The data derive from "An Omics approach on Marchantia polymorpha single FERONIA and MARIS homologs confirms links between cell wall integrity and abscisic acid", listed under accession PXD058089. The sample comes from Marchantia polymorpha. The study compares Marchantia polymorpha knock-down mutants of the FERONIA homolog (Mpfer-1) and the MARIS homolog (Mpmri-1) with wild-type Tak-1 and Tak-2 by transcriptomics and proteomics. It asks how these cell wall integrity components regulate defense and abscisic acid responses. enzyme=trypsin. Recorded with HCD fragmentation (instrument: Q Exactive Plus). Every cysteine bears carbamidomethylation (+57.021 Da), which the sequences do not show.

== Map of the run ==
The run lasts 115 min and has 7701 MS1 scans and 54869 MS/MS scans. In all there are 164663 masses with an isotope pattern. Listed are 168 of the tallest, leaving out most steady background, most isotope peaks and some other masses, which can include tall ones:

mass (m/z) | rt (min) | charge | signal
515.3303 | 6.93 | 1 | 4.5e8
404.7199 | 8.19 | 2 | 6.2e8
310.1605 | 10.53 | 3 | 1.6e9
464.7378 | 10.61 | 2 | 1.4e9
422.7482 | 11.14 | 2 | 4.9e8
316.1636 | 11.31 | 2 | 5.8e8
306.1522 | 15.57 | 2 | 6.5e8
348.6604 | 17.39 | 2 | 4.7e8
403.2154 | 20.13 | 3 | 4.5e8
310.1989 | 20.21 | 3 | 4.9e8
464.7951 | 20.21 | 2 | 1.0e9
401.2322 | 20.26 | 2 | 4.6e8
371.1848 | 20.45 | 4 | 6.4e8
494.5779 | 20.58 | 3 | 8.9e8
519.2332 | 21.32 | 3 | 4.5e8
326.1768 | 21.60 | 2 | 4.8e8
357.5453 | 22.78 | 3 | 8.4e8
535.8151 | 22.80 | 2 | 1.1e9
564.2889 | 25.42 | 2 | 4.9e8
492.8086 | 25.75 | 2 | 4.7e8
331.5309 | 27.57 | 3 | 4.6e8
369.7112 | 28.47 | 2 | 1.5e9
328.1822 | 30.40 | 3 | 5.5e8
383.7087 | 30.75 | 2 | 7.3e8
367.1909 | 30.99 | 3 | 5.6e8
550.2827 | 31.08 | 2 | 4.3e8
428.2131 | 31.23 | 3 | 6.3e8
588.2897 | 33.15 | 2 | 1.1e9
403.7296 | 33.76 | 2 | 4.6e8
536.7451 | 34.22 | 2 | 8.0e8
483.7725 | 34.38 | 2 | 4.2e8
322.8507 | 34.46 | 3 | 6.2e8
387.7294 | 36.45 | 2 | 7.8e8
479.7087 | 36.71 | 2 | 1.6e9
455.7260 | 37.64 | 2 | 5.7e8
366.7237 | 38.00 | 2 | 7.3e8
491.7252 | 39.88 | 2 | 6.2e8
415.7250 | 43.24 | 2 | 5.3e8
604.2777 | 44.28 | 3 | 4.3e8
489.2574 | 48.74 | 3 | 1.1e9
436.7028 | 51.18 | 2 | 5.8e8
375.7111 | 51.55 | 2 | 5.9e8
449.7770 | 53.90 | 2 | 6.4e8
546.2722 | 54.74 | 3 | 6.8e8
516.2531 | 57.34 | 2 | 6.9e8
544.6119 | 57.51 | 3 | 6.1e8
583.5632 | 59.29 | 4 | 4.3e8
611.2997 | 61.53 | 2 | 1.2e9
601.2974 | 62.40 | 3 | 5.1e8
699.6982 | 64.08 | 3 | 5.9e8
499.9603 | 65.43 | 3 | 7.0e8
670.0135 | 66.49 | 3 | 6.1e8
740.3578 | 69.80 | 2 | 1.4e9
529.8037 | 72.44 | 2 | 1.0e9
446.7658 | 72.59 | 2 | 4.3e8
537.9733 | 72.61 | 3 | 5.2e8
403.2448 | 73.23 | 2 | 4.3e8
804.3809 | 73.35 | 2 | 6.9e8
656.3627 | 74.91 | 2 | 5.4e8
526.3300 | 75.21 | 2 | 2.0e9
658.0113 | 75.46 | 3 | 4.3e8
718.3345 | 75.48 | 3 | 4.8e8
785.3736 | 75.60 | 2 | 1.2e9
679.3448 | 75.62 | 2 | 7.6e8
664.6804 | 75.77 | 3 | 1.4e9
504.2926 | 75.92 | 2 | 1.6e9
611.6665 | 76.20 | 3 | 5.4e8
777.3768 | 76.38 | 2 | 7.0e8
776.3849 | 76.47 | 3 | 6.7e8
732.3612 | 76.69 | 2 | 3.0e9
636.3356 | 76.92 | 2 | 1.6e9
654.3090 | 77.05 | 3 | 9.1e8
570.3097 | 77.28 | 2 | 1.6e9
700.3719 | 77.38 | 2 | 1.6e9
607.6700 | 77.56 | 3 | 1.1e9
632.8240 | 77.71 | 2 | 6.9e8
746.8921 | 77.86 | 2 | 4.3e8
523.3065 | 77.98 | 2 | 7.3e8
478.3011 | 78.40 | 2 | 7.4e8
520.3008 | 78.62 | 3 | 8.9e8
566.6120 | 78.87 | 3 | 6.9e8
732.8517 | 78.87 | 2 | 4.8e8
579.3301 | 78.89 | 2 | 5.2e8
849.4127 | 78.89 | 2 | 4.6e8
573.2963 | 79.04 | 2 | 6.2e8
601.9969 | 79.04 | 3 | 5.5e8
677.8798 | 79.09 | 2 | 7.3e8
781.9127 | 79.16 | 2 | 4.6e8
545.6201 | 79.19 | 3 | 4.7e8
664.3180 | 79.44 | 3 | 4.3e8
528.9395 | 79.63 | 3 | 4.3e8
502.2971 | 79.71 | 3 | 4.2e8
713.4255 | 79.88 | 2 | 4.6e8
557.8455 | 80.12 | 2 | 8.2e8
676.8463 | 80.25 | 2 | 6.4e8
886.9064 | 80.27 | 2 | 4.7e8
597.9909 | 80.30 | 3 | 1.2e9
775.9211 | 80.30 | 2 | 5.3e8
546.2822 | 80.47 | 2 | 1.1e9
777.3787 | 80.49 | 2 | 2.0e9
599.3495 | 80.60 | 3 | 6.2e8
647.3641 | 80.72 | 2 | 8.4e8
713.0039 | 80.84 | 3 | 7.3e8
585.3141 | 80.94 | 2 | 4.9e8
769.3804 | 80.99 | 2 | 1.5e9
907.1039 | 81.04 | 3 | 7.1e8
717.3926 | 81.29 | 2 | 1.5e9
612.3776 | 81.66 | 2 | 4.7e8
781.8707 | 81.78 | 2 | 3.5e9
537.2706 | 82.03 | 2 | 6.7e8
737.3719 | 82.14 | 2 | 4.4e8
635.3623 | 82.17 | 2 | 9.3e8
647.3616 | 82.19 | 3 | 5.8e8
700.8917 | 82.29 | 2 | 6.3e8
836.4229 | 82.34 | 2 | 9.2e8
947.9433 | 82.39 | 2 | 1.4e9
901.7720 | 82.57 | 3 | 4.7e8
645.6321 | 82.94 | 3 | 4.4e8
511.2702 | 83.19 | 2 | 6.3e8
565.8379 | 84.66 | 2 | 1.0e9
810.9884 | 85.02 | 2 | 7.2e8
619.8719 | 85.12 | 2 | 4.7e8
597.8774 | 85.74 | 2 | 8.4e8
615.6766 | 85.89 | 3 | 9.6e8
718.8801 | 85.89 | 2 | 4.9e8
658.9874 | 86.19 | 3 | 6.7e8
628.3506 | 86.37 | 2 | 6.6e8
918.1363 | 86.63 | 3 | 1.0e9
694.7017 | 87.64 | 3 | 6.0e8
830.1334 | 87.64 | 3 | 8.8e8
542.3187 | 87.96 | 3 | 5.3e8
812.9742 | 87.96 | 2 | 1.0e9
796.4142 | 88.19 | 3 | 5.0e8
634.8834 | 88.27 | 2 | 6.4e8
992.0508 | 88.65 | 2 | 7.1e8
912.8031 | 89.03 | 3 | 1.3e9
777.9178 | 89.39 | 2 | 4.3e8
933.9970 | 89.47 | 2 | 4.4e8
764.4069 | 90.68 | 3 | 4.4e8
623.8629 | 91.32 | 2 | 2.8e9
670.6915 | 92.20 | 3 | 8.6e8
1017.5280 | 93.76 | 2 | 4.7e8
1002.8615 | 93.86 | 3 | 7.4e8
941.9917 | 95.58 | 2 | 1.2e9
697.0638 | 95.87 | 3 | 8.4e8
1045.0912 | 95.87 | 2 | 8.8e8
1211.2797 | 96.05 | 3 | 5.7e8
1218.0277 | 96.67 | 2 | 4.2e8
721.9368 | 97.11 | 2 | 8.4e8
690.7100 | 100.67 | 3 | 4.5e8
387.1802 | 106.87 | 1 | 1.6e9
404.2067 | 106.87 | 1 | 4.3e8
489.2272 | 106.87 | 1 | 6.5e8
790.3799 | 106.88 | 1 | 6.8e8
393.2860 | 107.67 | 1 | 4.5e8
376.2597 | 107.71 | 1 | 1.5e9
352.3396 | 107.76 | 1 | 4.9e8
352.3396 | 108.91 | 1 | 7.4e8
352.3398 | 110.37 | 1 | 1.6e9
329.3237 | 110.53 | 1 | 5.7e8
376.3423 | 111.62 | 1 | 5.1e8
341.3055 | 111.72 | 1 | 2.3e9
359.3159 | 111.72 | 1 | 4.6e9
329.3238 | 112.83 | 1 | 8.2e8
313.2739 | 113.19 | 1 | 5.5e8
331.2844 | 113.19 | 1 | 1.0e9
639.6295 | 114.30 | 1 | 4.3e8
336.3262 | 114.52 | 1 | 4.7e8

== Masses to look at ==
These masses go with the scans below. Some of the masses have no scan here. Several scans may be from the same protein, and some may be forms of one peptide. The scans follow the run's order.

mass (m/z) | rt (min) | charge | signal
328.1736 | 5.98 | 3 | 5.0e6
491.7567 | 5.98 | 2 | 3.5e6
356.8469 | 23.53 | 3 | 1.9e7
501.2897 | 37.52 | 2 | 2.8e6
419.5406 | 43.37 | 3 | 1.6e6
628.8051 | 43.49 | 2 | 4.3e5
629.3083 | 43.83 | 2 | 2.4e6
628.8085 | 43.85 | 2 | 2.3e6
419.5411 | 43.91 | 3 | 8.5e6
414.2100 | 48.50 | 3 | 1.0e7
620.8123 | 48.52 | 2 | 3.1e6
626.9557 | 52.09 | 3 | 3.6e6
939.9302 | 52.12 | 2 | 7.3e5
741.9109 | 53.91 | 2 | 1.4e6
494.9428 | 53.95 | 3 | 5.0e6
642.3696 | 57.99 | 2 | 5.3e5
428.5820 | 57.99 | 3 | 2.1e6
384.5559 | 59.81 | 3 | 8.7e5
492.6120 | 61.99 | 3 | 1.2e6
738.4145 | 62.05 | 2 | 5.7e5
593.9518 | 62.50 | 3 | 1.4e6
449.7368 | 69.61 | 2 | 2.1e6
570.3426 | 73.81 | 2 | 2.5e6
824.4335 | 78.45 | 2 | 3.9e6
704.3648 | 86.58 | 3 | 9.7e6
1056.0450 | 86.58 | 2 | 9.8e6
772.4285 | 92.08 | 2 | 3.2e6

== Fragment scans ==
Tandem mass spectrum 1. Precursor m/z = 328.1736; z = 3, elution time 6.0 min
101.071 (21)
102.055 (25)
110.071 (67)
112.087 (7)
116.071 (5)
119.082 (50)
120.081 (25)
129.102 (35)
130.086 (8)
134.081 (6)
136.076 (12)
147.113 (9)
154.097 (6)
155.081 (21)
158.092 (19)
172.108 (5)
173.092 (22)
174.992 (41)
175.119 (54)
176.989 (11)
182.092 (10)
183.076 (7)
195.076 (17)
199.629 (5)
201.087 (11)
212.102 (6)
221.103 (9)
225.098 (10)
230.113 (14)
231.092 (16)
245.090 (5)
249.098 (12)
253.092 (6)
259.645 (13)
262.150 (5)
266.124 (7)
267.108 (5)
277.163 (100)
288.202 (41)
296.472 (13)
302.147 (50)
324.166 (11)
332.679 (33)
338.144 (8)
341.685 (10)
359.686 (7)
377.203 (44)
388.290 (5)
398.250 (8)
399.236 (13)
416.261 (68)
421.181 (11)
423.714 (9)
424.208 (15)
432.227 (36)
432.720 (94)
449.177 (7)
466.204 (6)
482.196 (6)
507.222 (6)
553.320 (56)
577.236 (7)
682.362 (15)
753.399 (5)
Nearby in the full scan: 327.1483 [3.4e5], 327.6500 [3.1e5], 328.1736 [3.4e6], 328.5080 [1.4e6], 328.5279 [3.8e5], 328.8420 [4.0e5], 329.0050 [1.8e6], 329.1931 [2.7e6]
Candidates:
* TQAEHQLR (prob. 99%)
Peak labels: 101.071 -> immonium Q; 102.055 -> immonium E; 110.071 -> immonium H; 112.087 -> immonium R-NH3; 158.092 -> y1-NH3; 173.092 -> int(AE-CO); 175.119 -> y1; 183.076 -> int(AE-H2O); 201.087 -> int(AE); 212.102 -> b2-H2O; 230.113 -> b2; 249.098 -> int(EH-H2O); 266.124 -> int(HQ); 267.108 -> int(EH); 277.163 -> y4 2+; 288.202 -> y2; 332.679 -> y5-H2O 2+; 338.144 -> int(AEH); 341.685 -> y5 2+; 377.203 -> y6 2+; 398.250 -> y3-H2O; 399.236 -> y3-NH3; 416.261 -> y3; 432.227 -> y7-H2O 2+; 432.720 -> y7-NH3 2+; 466.204 -> int(QAEH); 553.320 -> y4; 682.362 -> y5; 753.399 -> y6

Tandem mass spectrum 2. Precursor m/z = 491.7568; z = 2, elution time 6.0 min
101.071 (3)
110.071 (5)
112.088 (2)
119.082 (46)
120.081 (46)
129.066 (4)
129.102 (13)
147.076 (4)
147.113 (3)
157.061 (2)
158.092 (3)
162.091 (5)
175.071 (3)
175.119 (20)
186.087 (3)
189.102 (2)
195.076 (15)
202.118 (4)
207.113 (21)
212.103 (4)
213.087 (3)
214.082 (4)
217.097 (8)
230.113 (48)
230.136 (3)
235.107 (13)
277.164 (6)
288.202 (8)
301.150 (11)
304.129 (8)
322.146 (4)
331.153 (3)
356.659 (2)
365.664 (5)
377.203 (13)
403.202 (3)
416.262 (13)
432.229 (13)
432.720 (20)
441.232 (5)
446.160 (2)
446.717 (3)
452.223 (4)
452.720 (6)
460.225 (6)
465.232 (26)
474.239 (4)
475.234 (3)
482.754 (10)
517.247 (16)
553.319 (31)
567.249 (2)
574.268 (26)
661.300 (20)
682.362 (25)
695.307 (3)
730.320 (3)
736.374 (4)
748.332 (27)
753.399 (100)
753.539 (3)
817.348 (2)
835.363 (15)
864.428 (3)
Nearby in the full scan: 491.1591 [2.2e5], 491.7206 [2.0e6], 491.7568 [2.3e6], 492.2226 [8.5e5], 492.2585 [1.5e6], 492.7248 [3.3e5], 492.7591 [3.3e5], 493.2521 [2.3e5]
Same neutral mass as scan 1, in a different charge state and at about the same time. Shared peaks include that scan's y1, y2, y3, y4, y4 2+, y5, y6 and y6 2+.
Candidates:
* TQAEHQLR (prob. 99%)
Peak labels: 101.071 -> immonium Q; 110.071 -> immonium H; 112.088 -> immonium R-NH3; 158.092 -> y1-NH3; 175.119 -> y1; 202.118 -> a2; 212.103 -> b2-H2O; 213.087 -> b2-NH3; 230.113 -> b2; 277.164 -> y4 2+; 288.202 -> y2; 301.150 -> b3; 377.203 -> y6 2+; 416.262 -> y3; 432.229 -> y7-H2O 2+; 432.720 -> y7-NH3 2+; 441.232 -> y7 2+; 482.754 -> precursor-H2O 2+; 553.319 -> y4; 567.249 -> b5; 682.362 -> y5; 695.307 -> b6; 736.374 -> y6-NH3; 753.399 -> y6; 864.428 -> y7-NH3

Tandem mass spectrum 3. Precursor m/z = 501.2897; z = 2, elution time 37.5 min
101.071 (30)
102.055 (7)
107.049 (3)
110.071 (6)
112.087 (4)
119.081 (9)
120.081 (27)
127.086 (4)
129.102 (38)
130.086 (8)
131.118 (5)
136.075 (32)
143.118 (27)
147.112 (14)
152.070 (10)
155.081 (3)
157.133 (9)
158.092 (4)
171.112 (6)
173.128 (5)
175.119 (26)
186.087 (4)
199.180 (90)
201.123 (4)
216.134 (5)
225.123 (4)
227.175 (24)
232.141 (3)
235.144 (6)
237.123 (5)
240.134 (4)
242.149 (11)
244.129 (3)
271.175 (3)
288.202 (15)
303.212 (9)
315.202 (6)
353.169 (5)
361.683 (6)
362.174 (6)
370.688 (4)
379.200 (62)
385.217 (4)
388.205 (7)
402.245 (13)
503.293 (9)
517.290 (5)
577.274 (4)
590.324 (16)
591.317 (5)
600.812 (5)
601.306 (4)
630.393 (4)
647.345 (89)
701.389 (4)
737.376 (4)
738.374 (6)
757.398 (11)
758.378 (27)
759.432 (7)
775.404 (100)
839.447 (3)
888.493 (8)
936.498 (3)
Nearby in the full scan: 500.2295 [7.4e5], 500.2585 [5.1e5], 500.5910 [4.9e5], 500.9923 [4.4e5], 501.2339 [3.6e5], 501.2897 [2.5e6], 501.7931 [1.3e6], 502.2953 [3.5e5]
Candidates:
* LLQGSTNLR (prob. 99%)
Peak labels: 101.071 -> immonium Q; 112.087 -> immonium R-NH3; 158.092 -> y1-NH3; 175.119 -> y1; 186.087 -> int(QG); 199.180 -> a2; 227.175 -> b2; 242.149 -> int(LQ); 271.175 -> y2-NH3; 288.202 -> y2; 379.200 -> y7-H2O 2+; 385.217 -> y3-NH3; 388.205 -> y7 2+; 402.245 -> y3; 503.293 -> y4; 590.324 -> y5; 647.345 -> y6; 757.398 -> y7-H2O; 758.378 -> y7-NH3; 775.404 -> y7; 888.493 -> y8

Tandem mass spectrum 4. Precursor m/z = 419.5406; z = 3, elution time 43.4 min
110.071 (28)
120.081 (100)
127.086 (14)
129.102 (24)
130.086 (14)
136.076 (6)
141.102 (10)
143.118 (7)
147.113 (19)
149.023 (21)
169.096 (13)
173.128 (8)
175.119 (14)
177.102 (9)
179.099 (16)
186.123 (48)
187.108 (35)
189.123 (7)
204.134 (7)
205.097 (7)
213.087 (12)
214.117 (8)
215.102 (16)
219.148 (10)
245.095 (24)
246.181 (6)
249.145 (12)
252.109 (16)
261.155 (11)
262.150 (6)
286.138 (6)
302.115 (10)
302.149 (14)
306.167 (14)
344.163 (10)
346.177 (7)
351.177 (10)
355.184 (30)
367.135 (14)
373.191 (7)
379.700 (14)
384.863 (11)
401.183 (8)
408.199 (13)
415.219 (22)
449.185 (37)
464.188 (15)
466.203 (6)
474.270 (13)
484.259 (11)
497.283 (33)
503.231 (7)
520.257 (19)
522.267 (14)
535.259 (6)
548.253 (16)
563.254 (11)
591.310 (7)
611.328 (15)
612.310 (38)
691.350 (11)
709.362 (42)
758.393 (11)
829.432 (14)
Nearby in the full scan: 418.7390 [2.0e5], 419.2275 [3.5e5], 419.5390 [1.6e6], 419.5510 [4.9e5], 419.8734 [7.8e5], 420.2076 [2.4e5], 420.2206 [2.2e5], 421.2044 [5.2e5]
Candidates:
* FGPM[Oxidation]VPDGGHVK (prob. 99%)
Peak labels: 110.071 -> immonium H; 120.081 -> immonium F; 129.102 -> y1-H2O; 130.086 -> y1-NH3; 147.113 -> y1; 177.102 -> a2; 205.097 -> b2; 213.087 -> int(PD); 245.095 -> int(PM[Oxidation]); 246.181 -> y2; 249.145 -> y5 2+; 252.109 -> int(GGH); 302.115 -> int(GPM[Oxidation]); 302.149 -> b3; 344.163 -> int(PM[Oxidation]V); 346.177 -> y7-H2O 2+; 351.177 -> int(GGHV); 355.184 -> y7 2+; 367.135 -> int(DGGH); 401.183 -> int(GPM[Oxidation]V); 449.185 -> b4; 464.188 -> int(PDGGH); 497.283 -> y5; 520.257 -> a5; 548.253 -> b5; 563.254 -> int(PDGGHV); 612.310 -> y6; 691.350 -> y7-H2O; 709.362 -> y7
Likely co-fragmented peptide: NVDVAFHNVGGK (3+), giving 204.134 -> y2; 214.117 -> b2; 261.155 -> y3; 474.270 -> y5; 611.328 -> y6; 758.393 -> y7; 829.432 -> y8

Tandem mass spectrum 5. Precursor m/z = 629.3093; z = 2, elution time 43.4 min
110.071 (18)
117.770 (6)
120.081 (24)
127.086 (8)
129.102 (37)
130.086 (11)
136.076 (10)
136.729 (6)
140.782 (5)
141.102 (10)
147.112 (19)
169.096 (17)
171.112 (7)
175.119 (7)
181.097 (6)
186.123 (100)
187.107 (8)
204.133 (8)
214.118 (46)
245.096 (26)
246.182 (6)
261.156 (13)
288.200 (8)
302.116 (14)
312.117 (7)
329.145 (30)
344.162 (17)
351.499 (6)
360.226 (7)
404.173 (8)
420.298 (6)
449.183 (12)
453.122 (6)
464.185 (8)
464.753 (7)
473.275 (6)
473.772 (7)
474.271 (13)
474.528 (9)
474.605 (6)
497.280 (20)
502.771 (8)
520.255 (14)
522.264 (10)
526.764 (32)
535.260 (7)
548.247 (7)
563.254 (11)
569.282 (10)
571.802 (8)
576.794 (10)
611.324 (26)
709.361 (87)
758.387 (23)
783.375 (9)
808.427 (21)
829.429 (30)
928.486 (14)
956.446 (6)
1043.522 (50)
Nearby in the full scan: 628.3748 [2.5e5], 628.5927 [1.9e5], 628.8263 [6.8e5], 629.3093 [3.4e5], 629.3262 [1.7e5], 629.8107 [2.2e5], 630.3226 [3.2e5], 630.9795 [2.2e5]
Candidates:
* FGPM[Oxidation]VPDGGHVK as its M+1 isotope (prob. 95%)
Peak labels: 110.071 -> immonium H; 120.081 -> immonium F; 129.102 -> y1-H2O; 130.086 -> y1-NH3; 147.112 -> y1; 246.182 -> y2; 302.116 -> int(GPM[Oxidation]); 344.162 -> int(PM[Oxidation]V); 449.183 -> b4; 464.185 -> int(PDGGH); 497.280 -> y5; 520.255 -> a5; 526.764 -> y10 2+; 548.247 -> b5; 563.254 -> int(PDGGHV); 709.361 -> y7; 808.427 -> y8

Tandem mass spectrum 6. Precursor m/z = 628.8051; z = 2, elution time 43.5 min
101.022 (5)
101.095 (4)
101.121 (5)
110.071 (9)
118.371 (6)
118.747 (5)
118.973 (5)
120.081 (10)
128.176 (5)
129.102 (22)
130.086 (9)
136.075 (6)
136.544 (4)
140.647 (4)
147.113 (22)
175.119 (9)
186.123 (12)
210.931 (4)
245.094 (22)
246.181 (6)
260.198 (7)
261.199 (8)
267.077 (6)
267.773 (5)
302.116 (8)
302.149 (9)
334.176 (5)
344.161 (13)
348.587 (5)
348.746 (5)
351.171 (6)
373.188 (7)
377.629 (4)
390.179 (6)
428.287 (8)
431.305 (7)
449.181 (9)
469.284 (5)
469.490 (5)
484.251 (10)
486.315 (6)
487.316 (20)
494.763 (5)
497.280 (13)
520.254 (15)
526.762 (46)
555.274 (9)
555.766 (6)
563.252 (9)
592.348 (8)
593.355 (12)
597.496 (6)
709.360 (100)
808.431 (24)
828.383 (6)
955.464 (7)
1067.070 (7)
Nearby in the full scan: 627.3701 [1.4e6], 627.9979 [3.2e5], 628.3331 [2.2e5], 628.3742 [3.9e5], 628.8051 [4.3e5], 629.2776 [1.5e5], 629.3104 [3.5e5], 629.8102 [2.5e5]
Same neutral mass as scan 4, at another charge and at about the same time. Recurring here: that scan's b3, b4, y1, y2, y5 and y7.
Candidates:
* FGPM[Oxidation]VPDGGHVK (prob. 90%)
Peak labels: 110.071 -> immonium H; 120.081 -> immonium F; 129.102 -> y1-H2O; 130.086 -> y1-NH3; 147.113 -> y1; 245.094 -> int(PM[Oxidation]); 246.181 -> y2; 302.116 -> int(GPM[Oxidation]); 302.149 -> b3; 344.161 -> int(PM[Oxidation]V); 449.181 -> b4; 484.251 -> b5-CH4SO; 494.763 -> y10-CH4SO 2+; 497.280 -> y5; 526.762 -> y10 2+; 555.274 -> y11 2+; 563.252 -> int(PDGGHV); 709.360 -> y7; 808.431 -> y8; 955.464 -> y9

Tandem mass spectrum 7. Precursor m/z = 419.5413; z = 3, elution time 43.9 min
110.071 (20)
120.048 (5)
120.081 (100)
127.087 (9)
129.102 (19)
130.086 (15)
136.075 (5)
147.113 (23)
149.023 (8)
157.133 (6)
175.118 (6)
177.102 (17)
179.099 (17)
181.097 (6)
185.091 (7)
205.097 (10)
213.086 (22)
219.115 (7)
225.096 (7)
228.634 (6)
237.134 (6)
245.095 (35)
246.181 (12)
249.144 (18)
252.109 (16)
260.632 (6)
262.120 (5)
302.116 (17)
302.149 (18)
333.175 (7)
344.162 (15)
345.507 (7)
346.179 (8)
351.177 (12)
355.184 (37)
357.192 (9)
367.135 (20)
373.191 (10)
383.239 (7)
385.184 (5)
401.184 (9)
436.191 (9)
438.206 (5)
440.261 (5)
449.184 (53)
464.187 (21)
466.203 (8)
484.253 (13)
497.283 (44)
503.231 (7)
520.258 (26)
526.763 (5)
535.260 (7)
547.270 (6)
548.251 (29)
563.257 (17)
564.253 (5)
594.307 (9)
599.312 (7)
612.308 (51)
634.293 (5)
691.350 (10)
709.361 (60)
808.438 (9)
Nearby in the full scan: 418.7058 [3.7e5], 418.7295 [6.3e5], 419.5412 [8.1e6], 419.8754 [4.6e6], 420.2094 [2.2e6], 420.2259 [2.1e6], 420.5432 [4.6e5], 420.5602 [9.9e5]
Same precursor as scan 4. Shared peaks include that scan's b5, y1, y2, y5, y5 2+, y6, y7 and y7 2+.
Candidates:
* FGPM[Oxidation]VPDGGHVK (prob. 99%)
Peak labels: 110.071 -> immonium H; 120.081 -> immonium F; 129.102 -> y1-H2O; 130.086 -> y1-NH3; 147.113 -> y1; 177.102 -> a2; 185.091 -> int(PD-CO); 205.097 -> b2; 213.086 -> int(PD); 237.134 -> int(HV); 245.095 -> int(PM[Oxidation]); 246.181 -> y2; 249.144 -> y5 2+; 252.109 -> int(GGH); 302.116 -> int(GPM[Oxidation]); 302.149 -> b3; 344.162 -> int(PM[Oxidation]V); 346.179 -> y7-H2O 2+; 351.177 -> int(GGHV); 355.184 -> y7 2+; 367.135 -> int(DGGH); 383.239 -> y3; 385.184 -> b4-CH4SO; 401.184 -> int(GPM[Oxidation]V); 440.261 -> y4; 449.184 -> b4; 464.187 -> int(PDGGH); 484.253 -> b5-CH4SO; 497.283 -> y5; 520.258 -> a5; 526.763 -> y10 2+; 548.251 -> b5; 563.257 -> int(PDGGHV); 612.308 -> y6; 691.350 -> y7-H2O; 709.361 -> y7

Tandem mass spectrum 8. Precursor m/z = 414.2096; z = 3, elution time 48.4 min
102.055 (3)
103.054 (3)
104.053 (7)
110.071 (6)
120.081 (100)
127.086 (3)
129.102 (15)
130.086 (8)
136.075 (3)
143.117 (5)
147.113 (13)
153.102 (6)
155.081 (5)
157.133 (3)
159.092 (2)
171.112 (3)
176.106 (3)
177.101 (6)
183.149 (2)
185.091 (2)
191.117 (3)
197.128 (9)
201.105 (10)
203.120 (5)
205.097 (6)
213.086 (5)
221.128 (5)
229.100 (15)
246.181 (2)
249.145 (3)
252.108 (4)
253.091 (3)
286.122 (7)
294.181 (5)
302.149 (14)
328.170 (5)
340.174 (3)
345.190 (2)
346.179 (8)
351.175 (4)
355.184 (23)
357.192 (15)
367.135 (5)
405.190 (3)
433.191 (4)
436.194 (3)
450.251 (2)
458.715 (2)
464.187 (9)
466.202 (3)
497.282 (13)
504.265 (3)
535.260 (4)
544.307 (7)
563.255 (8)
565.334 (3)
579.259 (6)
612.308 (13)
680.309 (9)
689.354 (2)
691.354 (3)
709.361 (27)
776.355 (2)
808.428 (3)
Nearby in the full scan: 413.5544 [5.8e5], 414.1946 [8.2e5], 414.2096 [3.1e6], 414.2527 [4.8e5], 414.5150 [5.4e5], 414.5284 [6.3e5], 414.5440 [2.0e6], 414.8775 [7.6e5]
Compared with scan 6, the neutral mass is about 15.99 Da lighter. Recurring here: scan 6's b3, y1, y2, y5, y7 and y8. Shifted by that mass: scan 6's b4 to 433.191.
Candidates:
* FGPMVPDGGHVK (prob. 99%)
Peak labels: 104.053 -> immonium M; 110.071 -> immonium H; 120.081 -> immonium F; 127.086 -> int(GP-CO); 129.102 -> y1-H2O; 130.086 -> y1-NH3; 147.113 -> y1; 155.081 -> int(GP); 177.101 -> a2; 185.091 -> int(PD-CO); 197.128 -> int(VP); 201.105 -> int(PM-CO); 205.097 -> b2; 213.086 -> int(PD); 229.100 -> int(PM); 246.181 -> y2; 249.145 -> y5 2+; 252.108 -> int(GGH); 286.122 -> int(GPM); 302.149 -> b3; 328.170 -> int(PMV); 346.179 -> y7-H2O 2+; 351.175 -> int(GGHV); 355.184 -> y7 2+; 367.135 -> int(DGGH); 433.191 -> b4; 464.187 -> int(PDGGH); 497.282 -> y5; 563.255 -> int(PDGGHV); 612.308 -> y6; 691.354 -> y7-H2O; 709.361 -> y7; 808.428 -> y8

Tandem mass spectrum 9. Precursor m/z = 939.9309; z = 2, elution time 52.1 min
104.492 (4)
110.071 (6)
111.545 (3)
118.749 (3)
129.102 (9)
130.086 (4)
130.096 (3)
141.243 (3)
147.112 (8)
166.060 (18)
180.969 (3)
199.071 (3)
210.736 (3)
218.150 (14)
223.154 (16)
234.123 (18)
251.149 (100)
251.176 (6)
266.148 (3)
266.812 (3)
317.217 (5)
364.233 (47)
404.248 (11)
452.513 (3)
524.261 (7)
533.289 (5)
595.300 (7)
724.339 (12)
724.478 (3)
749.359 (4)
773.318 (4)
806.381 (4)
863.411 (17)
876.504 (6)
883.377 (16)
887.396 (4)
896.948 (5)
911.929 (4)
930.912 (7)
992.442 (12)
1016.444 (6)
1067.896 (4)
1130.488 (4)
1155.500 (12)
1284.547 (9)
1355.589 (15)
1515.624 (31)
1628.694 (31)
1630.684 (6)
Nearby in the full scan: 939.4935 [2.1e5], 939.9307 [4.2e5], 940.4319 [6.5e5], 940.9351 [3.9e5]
Candidates:
* LHICAEYEGGSEESVAK (prob. 99%)
Peak labels: 110.071 -> immonium H; 129.102 -> y1-H2O; 130.086 -> y1-NH3; 147.112 -> y1; 218.150 -> y2; 223.154 -> a2; 251.149 -> b2; 317.217 -> y3; 364.233 -> b3; 404.248 -> y4; 524.261 -> b4; 533.289 -> y5; 595.300 -> b5; 724.339 -> b6; 749.359 -> y7; 806.381 -> y8; 863.411 -> y9; 883.377 -> y16 2+; 887.396 -> b7; 930.912 -> precursor-H2O 2+; 992.442 -> y10; 1016.444 -> b8; 1130.488 -> b10; 1155.500 -> y11; 1284.547 -> y12; 1355.589 -> y13; 1515.624 -> y14; 1628.694 -> y15

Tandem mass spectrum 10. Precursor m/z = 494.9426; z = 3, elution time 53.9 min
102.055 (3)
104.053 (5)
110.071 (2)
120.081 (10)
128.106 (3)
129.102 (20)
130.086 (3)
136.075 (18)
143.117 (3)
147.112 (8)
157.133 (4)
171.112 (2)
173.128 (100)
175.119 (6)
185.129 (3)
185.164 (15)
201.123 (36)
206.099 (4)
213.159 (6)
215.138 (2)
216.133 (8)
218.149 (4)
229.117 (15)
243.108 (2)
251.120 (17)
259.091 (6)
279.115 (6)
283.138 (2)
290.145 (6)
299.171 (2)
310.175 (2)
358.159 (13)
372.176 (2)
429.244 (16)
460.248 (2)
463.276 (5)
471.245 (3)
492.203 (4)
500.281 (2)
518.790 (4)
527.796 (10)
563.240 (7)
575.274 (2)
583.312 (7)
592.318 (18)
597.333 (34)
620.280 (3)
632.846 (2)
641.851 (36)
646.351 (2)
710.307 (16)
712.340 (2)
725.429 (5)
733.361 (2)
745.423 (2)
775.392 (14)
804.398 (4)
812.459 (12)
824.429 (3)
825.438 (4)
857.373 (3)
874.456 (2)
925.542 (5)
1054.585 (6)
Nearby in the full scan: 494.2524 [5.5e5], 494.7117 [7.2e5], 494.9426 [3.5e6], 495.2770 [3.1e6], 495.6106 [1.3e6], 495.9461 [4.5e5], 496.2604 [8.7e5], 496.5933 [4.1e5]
Candidates:
* SLVEELSKPAPNAK (prob. 99%)
Peak labels: 102.055 -> immonium E; 129.102 -> y1-H2O; 130.086 -> y1-NH3; 147.112 -> y1; 173.128 -> a2; 201.123 -> b2; 216.133 -> int(SK); 218.149 -> y2; 229.117 -> int(VE); 259.091 -> int(EE); 283.138 -> int(APN); 299.171 -> y6 2+; 358.159 -> int(VEE); 372.176 -> int(EEL); 429.244 -> y4; 463.276 -> y9 2+; 471.245 -> int(LVEE); 500.281 -> y5; 518.790 -> b10-H2O 2+; 527.796 -> b10 2+; 583.312 -> y11-H2O 2+; 592.318 -> y11 2+; 597.333 -> y6; 632.846 -> y12-H2O 2+; 641.851 -> y12 2+; 725.429 -> y7; 812.459 -> y8; 925.542 -> y9
Likely co-fragmented peptide: IVSLDVEGR (2+), giving 175.119 -> y1; 213.159 -> b2; 460.248 -> y4; 575.274 -> y5; 775.392 -> y7; 874.456 -> y8

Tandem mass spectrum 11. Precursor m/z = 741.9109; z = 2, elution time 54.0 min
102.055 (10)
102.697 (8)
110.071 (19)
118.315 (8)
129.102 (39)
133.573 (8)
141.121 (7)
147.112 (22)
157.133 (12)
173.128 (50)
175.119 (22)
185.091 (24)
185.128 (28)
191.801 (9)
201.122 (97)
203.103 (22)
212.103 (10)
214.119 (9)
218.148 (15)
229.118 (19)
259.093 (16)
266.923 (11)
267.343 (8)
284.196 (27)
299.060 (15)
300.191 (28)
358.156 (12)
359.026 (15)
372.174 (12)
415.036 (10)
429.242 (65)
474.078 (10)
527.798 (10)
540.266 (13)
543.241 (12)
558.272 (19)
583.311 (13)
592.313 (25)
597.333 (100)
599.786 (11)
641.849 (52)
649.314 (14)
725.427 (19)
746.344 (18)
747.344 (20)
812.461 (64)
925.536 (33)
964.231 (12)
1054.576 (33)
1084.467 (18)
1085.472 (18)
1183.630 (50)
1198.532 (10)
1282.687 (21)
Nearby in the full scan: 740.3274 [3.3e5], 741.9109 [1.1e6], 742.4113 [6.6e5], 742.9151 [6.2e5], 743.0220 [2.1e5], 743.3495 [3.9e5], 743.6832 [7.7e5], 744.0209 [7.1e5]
Same neutral mass as scan 10, at another charge and at about the same time. The peaks in common include scan 10's y1, y2, y6, y7, y8, y9, y11 2+ and y12 2+.
Candidates:
* SLVEELSKPAPNAK (prob. 99%)
Peak labels: 102.055 -> immonium E; 129.102 -> y1-H2O; 147.112 -> y1; 173.128 -> a2; 201.122 -> b2; 212.103 -> int(PN); 218.148 -> y2; 229.118 -> int(VE); 259.093 -> int(EE); 300.191 -> b3; 358.156 -> int(VEE); 372.174 -> int(EEL); 527.798 -> b10 2+; 540.266 -> b5-H2O; 558.272 -> b5; 583.311 -> y11-H2O 2+; 592.313 -> y11 2+; 597.333 -> y6; 641.849 -> y12 2+; 725.427 -> y7; 812.461 -> y8; 925.536 -> y9; 1054.576 -> b10; 1183.630 -> y11; 1282.687 -> y12

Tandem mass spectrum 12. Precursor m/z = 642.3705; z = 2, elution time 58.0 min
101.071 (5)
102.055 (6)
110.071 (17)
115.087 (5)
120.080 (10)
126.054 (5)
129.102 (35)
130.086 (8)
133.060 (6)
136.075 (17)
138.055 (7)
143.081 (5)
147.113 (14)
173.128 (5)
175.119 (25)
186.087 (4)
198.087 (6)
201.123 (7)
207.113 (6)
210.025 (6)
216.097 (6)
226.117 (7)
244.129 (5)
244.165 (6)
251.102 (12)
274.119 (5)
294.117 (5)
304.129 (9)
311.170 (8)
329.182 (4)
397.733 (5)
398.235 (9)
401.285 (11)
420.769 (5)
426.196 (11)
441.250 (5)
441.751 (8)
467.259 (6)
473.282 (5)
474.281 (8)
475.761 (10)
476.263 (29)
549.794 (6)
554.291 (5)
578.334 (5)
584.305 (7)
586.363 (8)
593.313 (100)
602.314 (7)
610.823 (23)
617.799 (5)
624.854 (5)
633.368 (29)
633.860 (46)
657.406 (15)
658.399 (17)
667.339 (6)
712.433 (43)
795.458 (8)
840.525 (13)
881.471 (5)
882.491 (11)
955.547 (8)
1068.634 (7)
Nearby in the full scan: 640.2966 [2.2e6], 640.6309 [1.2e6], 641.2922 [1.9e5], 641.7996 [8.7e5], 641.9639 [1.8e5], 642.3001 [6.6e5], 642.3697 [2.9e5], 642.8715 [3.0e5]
Candidates:
* QSIDKPVDILR (prob. 99%)
Peak labels: 101.071 -> a1; 175.119 -> y1; 198.087 -> b2-H2O; 216.097 -> b2; 311.170 -> b3-H2O; 329.182 -> b3; 401.285 -> y3; 420.769 -> y7 2+; 426.196 -> b4-H2O; 554.291 -> b5-H2O; 578.334 -> y10 2+; 633.368 -> precursor-H2O 2+; 633.860 -> precursor-NH3 2+; 712.433 -> y6; 840.525 -> y7; 955.547 -> y8; 1068.634 -> y9

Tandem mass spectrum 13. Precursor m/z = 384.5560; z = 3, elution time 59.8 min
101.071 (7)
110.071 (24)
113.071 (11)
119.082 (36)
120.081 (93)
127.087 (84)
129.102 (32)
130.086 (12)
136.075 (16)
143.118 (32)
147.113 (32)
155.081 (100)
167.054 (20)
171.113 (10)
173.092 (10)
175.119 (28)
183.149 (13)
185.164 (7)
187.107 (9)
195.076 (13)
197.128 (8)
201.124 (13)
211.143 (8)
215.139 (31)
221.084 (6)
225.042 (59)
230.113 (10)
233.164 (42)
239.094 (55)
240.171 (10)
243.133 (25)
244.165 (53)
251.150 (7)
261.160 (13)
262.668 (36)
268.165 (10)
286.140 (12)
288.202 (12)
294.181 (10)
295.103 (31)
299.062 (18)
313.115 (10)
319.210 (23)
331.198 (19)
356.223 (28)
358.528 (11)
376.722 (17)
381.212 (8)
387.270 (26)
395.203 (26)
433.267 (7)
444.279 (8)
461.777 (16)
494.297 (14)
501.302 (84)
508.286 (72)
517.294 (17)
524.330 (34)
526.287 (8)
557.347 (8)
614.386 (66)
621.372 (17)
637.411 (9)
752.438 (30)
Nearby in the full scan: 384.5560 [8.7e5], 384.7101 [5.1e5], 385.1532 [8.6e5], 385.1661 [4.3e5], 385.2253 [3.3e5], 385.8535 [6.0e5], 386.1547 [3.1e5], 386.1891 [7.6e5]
Candidates:
* TQGIDIHVLR (prob. 99%)
Peak labels: 101.071 -> immonium Q; 110.071 -> immonium H; 175.119 -> y1; 230.113 -> b2; 262.668 -> y4 2+; 288.202 -> y2; 319.210 -> y5 2+; 376.722 -> y6 2+; 387.270 -> y3; 433.267 -> y7 2+; 461.777 -> y8 2+; 517.294 -> y9-NH3 2+; 524.330 -> y4; 637.411 -> y5; 752.438 -> y6

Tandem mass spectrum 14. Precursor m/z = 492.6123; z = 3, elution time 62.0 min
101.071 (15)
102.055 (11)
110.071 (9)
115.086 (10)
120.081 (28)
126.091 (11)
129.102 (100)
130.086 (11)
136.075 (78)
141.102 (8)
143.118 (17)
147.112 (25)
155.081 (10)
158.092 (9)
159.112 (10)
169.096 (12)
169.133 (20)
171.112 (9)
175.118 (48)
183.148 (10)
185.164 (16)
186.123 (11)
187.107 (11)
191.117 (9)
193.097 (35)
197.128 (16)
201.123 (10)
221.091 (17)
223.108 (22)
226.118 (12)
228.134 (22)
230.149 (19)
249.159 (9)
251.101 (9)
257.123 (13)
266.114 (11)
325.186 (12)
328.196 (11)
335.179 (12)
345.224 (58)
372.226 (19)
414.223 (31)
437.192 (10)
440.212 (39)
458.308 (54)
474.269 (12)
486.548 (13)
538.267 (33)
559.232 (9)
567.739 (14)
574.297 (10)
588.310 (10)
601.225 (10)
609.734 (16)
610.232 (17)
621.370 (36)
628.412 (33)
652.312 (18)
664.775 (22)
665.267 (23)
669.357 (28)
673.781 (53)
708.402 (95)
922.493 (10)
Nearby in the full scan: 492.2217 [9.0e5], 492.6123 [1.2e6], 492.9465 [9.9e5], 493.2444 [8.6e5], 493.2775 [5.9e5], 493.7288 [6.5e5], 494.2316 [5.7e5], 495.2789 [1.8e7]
Candidates:
* TKPVQDVSYLGLR (prob. 99%)
Peak labels: 101.071 -> immonium Q; 136.075 -> immonium Y; 158.092 -> y1-NH3; 175.118 -> y1; 230.149 -> b2; 325.186 -> int(PVQ); 328.196 -> y3-NH3; 335.179 -> b6 2+; 345.224 -> y3; 440.212 -> int(PVQD); 458.308 -> y4; 621.370 -> y5; 669.357 -> b6; 708.402 -> y6; 922.493 -> y8

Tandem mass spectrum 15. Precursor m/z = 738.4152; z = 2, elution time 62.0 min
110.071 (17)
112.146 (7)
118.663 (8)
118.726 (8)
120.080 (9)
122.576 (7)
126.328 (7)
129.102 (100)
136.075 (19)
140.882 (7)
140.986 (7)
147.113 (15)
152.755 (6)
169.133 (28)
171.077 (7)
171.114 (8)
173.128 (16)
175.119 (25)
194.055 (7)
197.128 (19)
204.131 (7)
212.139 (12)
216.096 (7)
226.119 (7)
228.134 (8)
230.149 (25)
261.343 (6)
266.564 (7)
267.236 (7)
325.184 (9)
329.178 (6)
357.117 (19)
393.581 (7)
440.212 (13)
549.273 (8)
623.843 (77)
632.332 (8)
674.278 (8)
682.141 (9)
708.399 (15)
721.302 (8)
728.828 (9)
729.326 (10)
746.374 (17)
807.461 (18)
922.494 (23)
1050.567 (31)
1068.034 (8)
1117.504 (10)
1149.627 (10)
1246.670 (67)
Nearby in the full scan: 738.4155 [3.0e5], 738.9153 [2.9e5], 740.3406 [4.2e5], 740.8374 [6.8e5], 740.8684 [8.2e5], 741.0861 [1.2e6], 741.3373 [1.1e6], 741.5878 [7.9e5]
The same neutral mass as scan 14, in a different charge state and at about the same time. Recurring here: that scan's b2, y1, y6 and y8.
Candidates:
* TKPVQDVSYLGLR (prob. 99%)
Peak labels: 136.075 -> immonium Y; 169.133 -> int(PV-CO); 171.114 -> int(LG); 175.119 -> y1; 197.128 -> int(PV); 212.139 -> b2-H2O; 228.134 -> int(VQ); 230.149 -> b2; 325.184 -> int(PVQ); 440.212 -> int(PVQD); 623.843 -> y11 2+; 708.399 -> y6; 807.461 -> y7; 922.494 -> y8; 1050.567 -> y9; 1149.627 -> y10; 1246.670 -> y11

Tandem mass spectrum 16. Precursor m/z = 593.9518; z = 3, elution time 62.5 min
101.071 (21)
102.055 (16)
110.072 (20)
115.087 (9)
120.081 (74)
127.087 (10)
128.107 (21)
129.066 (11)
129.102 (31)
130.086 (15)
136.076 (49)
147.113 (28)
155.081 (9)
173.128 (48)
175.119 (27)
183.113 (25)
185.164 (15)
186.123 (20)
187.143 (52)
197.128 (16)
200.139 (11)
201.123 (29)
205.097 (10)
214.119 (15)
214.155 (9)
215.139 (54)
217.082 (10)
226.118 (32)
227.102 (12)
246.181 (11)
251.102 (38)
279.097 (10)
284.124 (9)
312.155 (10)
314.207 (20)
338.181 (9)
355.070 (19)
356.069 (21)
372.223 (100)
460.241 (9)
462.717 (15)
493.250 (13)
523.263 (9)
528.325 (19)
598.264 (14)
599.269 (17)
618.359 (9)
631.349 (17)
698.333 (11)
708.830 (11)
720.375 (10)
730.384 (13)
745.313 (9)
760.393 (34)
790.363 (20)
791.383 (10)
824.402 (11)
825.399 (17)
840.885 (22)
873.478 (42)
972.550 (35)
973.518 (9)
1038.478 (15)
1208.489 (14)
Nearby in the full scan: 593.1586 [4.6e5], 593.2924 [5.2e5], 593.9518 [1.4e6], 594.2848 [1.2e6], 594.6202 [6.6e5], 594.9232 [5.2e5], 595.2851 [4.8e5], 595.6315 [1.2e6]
Candidates:
* VTYNGHEMTEFVPQK (prob. 90%)
Peak labels: 101.071 -> immonium Q; 102.055 -> immonium E; 110.072 -> immonium H; 120.081 -> immonium F; 129.102 -> y1-H2O; 130.086 -> y1-NH3; 136.076 -> immonium Y; 147.113 -> y1; 173.128 -> a2; 183.113 -> b2-H2O; 201.123 -> b2; 372.223 -> y3; 618.359 -> y5; 708.830 -> y12 2+; 790.363 -> y13 2+; 840.885 -> y14 2+

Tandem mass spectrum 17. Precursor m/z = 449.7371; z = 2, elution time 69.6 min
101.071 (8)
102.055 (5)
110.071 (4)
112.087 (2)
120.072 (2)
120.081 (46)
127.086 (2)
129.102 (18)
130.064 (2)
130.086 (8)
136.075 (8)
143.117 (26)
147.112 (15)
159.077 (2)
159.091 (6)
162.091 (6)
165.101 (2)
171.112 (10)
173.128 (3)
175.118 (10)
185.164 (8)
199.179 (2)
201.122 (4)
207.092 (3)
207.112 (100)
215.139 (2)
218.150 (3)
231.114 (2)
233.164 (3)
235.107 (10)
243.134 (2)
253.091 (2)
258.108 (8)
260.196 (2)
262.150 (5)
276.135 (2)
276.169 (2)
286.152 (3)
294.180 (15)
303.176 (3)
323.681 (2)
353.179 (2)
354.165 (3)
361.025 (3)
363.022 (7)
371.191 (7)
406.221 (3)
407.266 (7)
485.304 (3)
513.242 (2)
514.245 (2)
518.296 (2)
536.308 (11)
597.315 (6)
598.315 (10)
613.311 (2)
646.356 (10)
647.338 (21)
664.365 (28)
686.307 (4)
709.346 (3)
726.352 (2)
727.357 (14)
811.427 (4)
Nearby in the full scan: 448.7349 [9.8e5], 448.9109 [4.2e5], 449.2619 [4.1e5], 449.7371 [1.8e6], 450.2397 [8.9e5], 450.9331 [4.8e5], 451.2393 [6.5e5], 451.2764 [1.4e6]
Candidates:
* SFQELFK (prob. 99%)
Peak labels: 101.071 -> immonium Q; 102.055 -> immonium E; 120.081 -> immonium F; 129.102 -> y1-H2O; 130.086 -> y1-NH3; 147.112 -> y1; 207.112 -> a2; 215.139 -> int(EL-CO); 235.107 -> b2; 243.134 -> int(EL); 258.108 -> int(QE); 276.135 -> int(FQ); 276.169 -> y2-H2O; 294.180 -> y2; 323.681 -> y5-H2O 2+; 353.179 -> int(QEL-H2O); 371.191 -> int(QEL); 406.221 -> y6 2+; 407.266 -> y3; 518.296 -> y4-H2O; 536.308 -> y4; 646.356 -> y5-H2O; 647.338 -> y5-NH3; 664.365 -> y5; 811.427 -> y6

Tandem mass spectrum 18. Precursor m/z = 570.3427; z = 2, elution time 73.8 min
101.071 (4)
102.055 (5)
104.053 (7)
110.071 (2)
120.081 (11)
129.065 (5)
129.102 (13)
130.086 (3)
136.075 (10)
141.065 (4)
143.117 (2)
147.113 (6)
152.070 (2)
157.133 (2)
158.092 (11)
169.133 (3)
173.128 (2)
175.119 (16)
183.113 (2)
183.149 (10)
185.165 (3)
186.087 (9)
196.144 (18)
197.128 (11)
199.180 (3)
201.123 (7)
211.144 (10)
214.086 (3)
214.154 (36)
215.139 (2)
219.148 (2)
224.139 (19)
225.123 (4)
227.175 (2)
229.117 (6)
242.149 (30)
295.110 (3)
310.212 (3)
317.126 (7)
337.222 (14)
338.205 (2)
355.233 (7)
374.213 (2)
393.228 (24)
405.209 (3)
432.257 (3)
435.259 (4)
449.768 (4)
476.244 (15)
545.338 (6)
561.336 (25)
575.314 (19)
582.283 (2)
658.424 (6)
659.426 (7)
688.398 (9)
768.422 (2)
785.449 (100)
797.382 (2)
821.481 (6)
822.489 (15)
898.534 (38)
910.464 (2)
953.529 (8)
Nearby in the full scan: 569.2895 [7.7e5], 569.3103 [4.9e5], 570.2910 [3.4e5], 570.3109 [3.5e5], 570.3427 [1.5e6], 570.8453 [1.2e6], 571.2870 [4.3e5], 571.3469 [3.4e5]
Candidates:
* QILPLVATER (prob. 99%)
Peak labels: 101.071 -> a1; 102.055 -> immonium E; 158.092 -> y1-NH3; 175.119 -> y1; 183.149 -> int(LP-CO); 199.180 -> int(IL-CO); 211.144 -> int(LP); 214.154 -> a2; 224.139 -> b2-H2O; 225.123 -> b2-NH3; 227.175 -> int(IL); 242.149 -> b2; 310.212 -> int(PLV); 337.222 -> b3-H2O; 338.205 -> b3-NH3; 355.233 -> b3; 393.228 -> y7 2+; 405.209 -> y3; 435.259 -> b4-NH3; 449.768 -> y8 2+; 476.244 -> y4; 561.336 -> precursor-H2O 2+; 575.314 -> y5; 688.398 -> y6; 768.422 -> y7-NH3; 785.449 -> y7; 898.534 -> y8
Likely co-fragmented peptide: NAMYIISVAR (2+), giving 186.087 -> b2; 317.126 -> b3; 432.257 -> y4; 545.338 -> y5; 658.424 -> y6; 821.481 -> y7

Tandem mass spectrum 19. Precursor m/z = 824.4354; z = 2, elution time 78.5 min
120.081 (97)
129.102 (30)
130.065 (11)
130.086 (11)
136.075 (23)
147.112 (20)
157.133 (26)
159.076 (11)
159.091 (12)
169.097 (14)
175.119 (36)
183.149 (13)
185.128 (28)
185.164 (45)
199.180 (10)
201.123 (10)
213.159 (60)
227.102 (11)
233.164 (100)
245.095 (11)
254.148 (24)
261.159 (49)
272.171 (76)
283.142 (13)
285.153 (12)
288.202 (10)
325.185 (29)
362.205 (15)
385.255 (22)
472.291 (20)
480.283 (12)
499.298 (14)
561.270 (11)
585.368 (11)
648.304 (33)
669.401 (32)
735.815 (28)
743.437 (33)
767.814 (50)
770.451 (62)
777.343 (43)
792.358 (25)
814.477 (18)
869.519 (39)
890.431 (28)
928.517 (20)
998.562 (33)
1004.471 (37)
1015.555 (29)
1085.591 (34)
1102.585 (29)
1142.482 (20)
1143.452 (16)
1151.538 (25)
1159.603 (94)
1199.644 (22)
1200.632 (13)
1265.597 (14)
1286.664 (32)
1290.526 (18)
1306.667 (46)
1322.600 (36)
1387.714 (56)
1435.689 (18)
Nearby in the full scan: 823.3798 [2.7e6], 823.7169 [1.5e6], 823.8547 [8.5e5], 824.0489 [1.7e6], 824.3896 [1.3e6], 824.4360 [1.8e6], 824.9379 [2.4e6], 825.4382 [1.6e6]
Candidates:
* FITSNSEVTGLNLPR (prob. 99%)
Peak labels: 120.081 -> immonium F; 175.119 -> y1; 233.164 -> a2; 261.159 -> b2; 272.171 -> y2; 285.153 -> int(GLN); 325.185 -> int(NLP); 362.205 -> b3; 385.255 -> y3; 499.298 -> y4; 669.401 -> y6; 770.451 -> y7; 869.519 -> y8; 998.562 -> y9; 1085.591 -> y10; 1199.644 -> y11; 1286.664 -> y12; 1387.714 -> y13
Likely co-fragmented peptide: ALSAFGSSNAGTISLPR (2+), giving 185.128 -> b2; 472.291 -> y4; 585.368 -> y5; 743.437 -> y7; 814.477 -> y8; 928.517 -> y9; 1015.555 -> y10; 1102.585 -> y11; 1159.603 -> y12; 1306.667 -> y13

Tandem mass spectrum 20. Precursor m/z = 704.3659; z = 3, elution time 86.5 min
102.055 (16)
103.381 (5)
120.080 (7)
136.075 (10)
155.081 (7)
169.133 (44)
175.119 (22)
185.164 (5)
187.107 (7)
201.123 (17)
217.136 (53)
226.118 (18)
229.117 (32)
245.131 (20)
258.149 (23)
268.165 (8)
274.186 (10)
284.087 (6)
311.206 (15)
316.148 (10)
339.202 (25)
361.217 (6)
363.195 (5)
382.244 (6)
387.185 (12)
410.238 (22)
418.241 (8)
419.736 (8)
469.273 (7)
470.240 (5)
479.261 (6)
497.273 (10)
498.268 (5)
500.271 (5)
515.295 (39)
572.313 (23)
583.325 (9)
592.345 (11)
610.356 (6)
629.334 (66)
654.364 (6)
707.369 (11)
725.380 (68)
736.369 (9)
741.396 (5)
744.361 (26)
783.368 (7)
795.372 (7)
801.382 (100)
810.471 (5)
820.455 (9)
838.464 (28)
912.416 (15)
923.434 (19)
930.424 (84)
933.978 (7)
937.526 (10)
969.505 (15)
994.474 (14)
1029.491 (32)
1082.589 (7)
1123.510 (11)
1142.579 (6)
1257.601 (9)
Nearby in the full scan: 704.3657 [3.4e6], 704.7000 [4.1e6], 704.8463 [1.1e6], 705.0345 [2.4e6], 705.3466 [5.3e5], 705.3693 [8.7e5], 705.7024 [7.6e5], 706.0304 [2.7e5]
Candidates:
* LMPGAIASIDIVEGDGGPGSVR (prob. 99%)
Peak labels: 102.055 -> immonium E; 155.081 -> int(PG); 175.119 -> y1; 201.123 -> int(SI); 217.136 -> a2; 226.118 -> int(PGA); 229.117 -> int(ID); 245.131 -> b2; 258.149 -> y5 2+; 274.186 -> y2; 316.148 -> int(SID); 339.202 -> int(PGAI); 361.217 -> y3; 387.185 -> int(ASID); 410.238 -> int(PGAIA); 418.241 -> y4; 470.240 -> b5; 497.273 -> int(PGAIAS); 498.268 -> y5-NH3; 515.295 -> y5; 572.313 -> y6; 583.325 -> b6; 629.334 -> y7; 654.364 -> b7; 741.396 -> b8; 744.361 -> y8; 783.368 -> y9-H2O; 801.382 -> y9; 912.416 -> y10-H2O; 930.424 -> y10; 933.978 -> y20 2+; 969.505 -> b10; 1029.491 -> y11; 1082.589 -> b11; 1142.579 -> y12; 1257.601 -> y13
Likely co-fragmented peptide: VSVEAGATFGWER (2+), giving 187.107 -> b2; 795.372 -> y6; 923.434 -> y8; 994.474 -> y9; 1123.510 -> y10

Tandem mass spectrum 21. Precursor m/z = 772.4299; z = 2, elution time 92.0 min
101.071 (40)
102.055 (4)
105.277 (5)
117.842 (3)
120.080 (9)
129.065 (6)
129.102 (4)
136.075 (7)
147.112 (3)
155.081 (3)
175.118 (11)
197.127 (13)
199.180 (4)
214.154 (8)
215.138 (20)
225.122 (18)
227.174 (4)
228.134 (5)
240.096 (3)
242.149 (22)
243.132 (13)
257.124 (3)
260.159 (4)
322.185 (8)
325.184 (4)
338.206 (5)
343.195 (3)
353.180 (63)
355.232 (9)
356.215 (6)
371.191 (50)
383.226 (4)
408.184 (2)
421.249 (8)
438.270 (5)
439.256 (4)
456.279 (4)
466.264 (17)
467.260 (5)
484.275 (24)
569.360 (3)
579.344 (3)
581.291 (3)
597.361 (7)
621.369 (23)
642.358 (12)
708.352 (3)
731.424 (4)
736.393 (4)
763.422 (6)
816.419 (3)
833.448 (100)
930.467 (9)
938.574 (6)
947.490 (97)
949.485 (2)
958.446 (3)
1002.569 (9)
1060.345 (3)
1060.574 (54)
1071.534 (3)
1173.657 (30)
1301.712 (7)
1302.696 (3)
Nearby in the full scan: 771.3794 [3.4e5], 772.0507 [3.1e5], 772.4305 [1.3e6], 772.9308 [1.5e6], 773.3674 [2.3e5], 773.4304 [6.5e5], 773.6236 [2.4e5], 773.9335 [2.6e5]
Candidates:
* ELQLLNPDSLVFR (prob. 99%)
Peak labels: 101.071 -> immonium Q; 102.055 -> a1; 120.080 -> immonium F; 175.118 -> y1; 199.180 -> int(LL-CO); 214.154 -> int(LQ-CO); 215.138 -> a2; 225.122 -> b2-H2O; 227.174 -> int(LL); 228.134 -> int(LN); 242.149 -> int(LQ); 243.132 -> b2; 322.185 -> y2; 325.184 -> int(LNP); 343.195 -> a3; 353.180 -> b3-H2O; 355.232 -> int(LQL); 371.191 -> b3; 438.270 -> int(LLNP); 456.279 -> a4; 466.264 -> b4-H2O; 484.275 -> b4; 569.360 -> a5; 579.344 -> b5-H2O; 597.361 -> b5; 621.369 -> y5; 642.358 -> y11-H2O 2+; 736.393 -> y6; 763.422 -> precursor-H2O 2+; 816.419 -> y7-NH3; 833.448 -> y7; 930.467 -> y8-NH3; 947.490 -> y8; 1060.574 -> y9; 1173.657 -> y10; 1301.712 -> y11

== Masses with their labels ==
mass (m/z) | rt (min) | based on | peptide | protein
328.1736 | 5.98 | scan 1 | TQAEHQLR | COR domain-containing protein (A0AAF6AUR5)
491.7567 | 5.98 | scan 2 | TQAEHQLR | COR domain-containing protein (A0AAF6AUR5)
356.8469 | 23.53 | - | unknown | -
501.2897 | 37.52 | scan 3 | LLQGSTNLR | COR domain-containing protein (A0AAF6AUR5)
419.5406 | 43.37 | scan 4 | FGPM[Oxidation]VPDGGHVK | Bet v I/Major latex protein domain-containing protein (A0A176VS91)
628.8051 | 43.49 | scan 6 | FGPM[Oxidation]VPDGGHVK | Bet v I/Major latex protein domain-containing protein (A0A176VS91)
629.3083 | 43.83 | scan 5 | FGPM[Oxidation]VPDGGHVK as its M+1 isotope | Bet v I/Major latex protein domain-containing protein (A0A176VS91)
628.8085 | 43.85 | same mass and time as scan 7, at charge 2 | FGPM[Oxidation]VPDGGHVK | Bet v I/Major latex protein domain-containing protein (A0A176VS91)
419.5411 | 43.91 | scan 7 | FGPM[Oxidation]VPDGGHVK | Bet v I/Major latex protein domain-containing protein (A0A176VS91)
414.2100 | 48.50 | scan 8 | FGPMVPDGGHVK | Bet v I/Major latex protein domain-containing protein (A0A176VS91)
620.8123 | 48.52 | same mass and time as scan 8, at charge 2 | FGPMVPDGGHVK | Bet v I/Major latex protein domain-containing protein (A0A176VS91)
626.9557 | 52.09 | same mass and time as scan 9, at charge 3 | LHICAEYEGGSEESVAK | Bet v I/Major latex protein domain-containing protein (A0A176VS91)
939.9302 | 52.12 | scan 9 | LHICAEYEGGSEESVAK | Bet v I/Major latex protein domain-containing protein (A0A176VS91)
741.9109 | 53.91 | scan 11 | SLVEELSKPAPNAK | ABC transporter domain-containing protein (A0A176WM44)
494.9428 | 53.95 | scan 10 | SLVEELSKPAPNAK | ABC transporter domain-containing protein (A0A176WM44)
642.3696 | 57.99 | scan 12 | QSIDKPVDILR | COR domain-containing protein (A0AAF6AUR5)
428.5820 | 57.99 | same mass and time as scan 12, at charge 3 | QSIDKPVDILR | COR domain-containing protein (A0AAF6AUR5)
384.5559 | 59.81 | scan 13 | TQGIDIHVLR | COR domain-containing protein (A0AAF6AUR5)
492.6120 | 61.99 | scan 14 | TKPVQDVSYLGLR | COR domain-containing protein (A0AAF6AUR5)
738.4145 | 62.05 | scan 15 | TKPVQDVSYLGLR | COR domain-containing protein (A0AAF6AUR5)
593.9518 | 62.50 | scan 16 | VTYNGHEMTEFVPQK | ABC transporter domain-containing protein (A0A176WM44)
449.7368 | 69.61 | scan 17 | SFQELFK | COR domain-containing protein (A0AAF6AUR5)
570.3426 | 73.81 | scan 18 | QILPLVATER | ABC transporter domain-containing protein (A0A176WM44)
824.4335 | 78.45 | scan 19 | FITSNSEVTGLNLPR | COR domain-containing protein (A0AAF6AUR5)
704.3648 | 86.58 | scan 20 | LMPGAIASIDIVEGDGGPGSVR | Bet v I/Major latex protein domain-containing protein (A0A176VS91)
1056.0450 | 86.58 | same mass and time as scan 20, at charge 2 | LMPGAIASIDIVEGDGGPGSVR | Bet v I/Major latex protein domain-containing protein (A0A176VS91)
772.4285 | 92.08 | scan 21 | ELQLLNPDSLVFR | COR domain-containing protein (A0AAF6AUR5)

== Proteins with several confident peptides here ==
- Scans 1, 2, 3, 12, 13, 14, 15, 17, 19 and 21: 8 peptides of COR domain-containing protein (Mp_1g27080, A0AAF6AUR5). These scans cover residues 269-277, 483-495, 776-785, 852-866, 927-933, 1114-1121, 1125-1137 and 1278-1288 of its 1638 residues.
- Scans 4, 5, 6, 7, 8, 9 and 20: 3 peptides of Bet v I/Major latex protein domain-containing protein (AXG93_4776s1180, A0A176VS91). These scans cover residues 31-52, 56-67 and 114-130 of its 154 residues.
- Scans 10, 11, 16 and 18: 3 peptides of ABC transporter domain-containing protein (AXG93_1200s1780, A0A176WM44). These scans cover residues 245-259, 1244-1257 and 1343-1352 of its 1566 residues.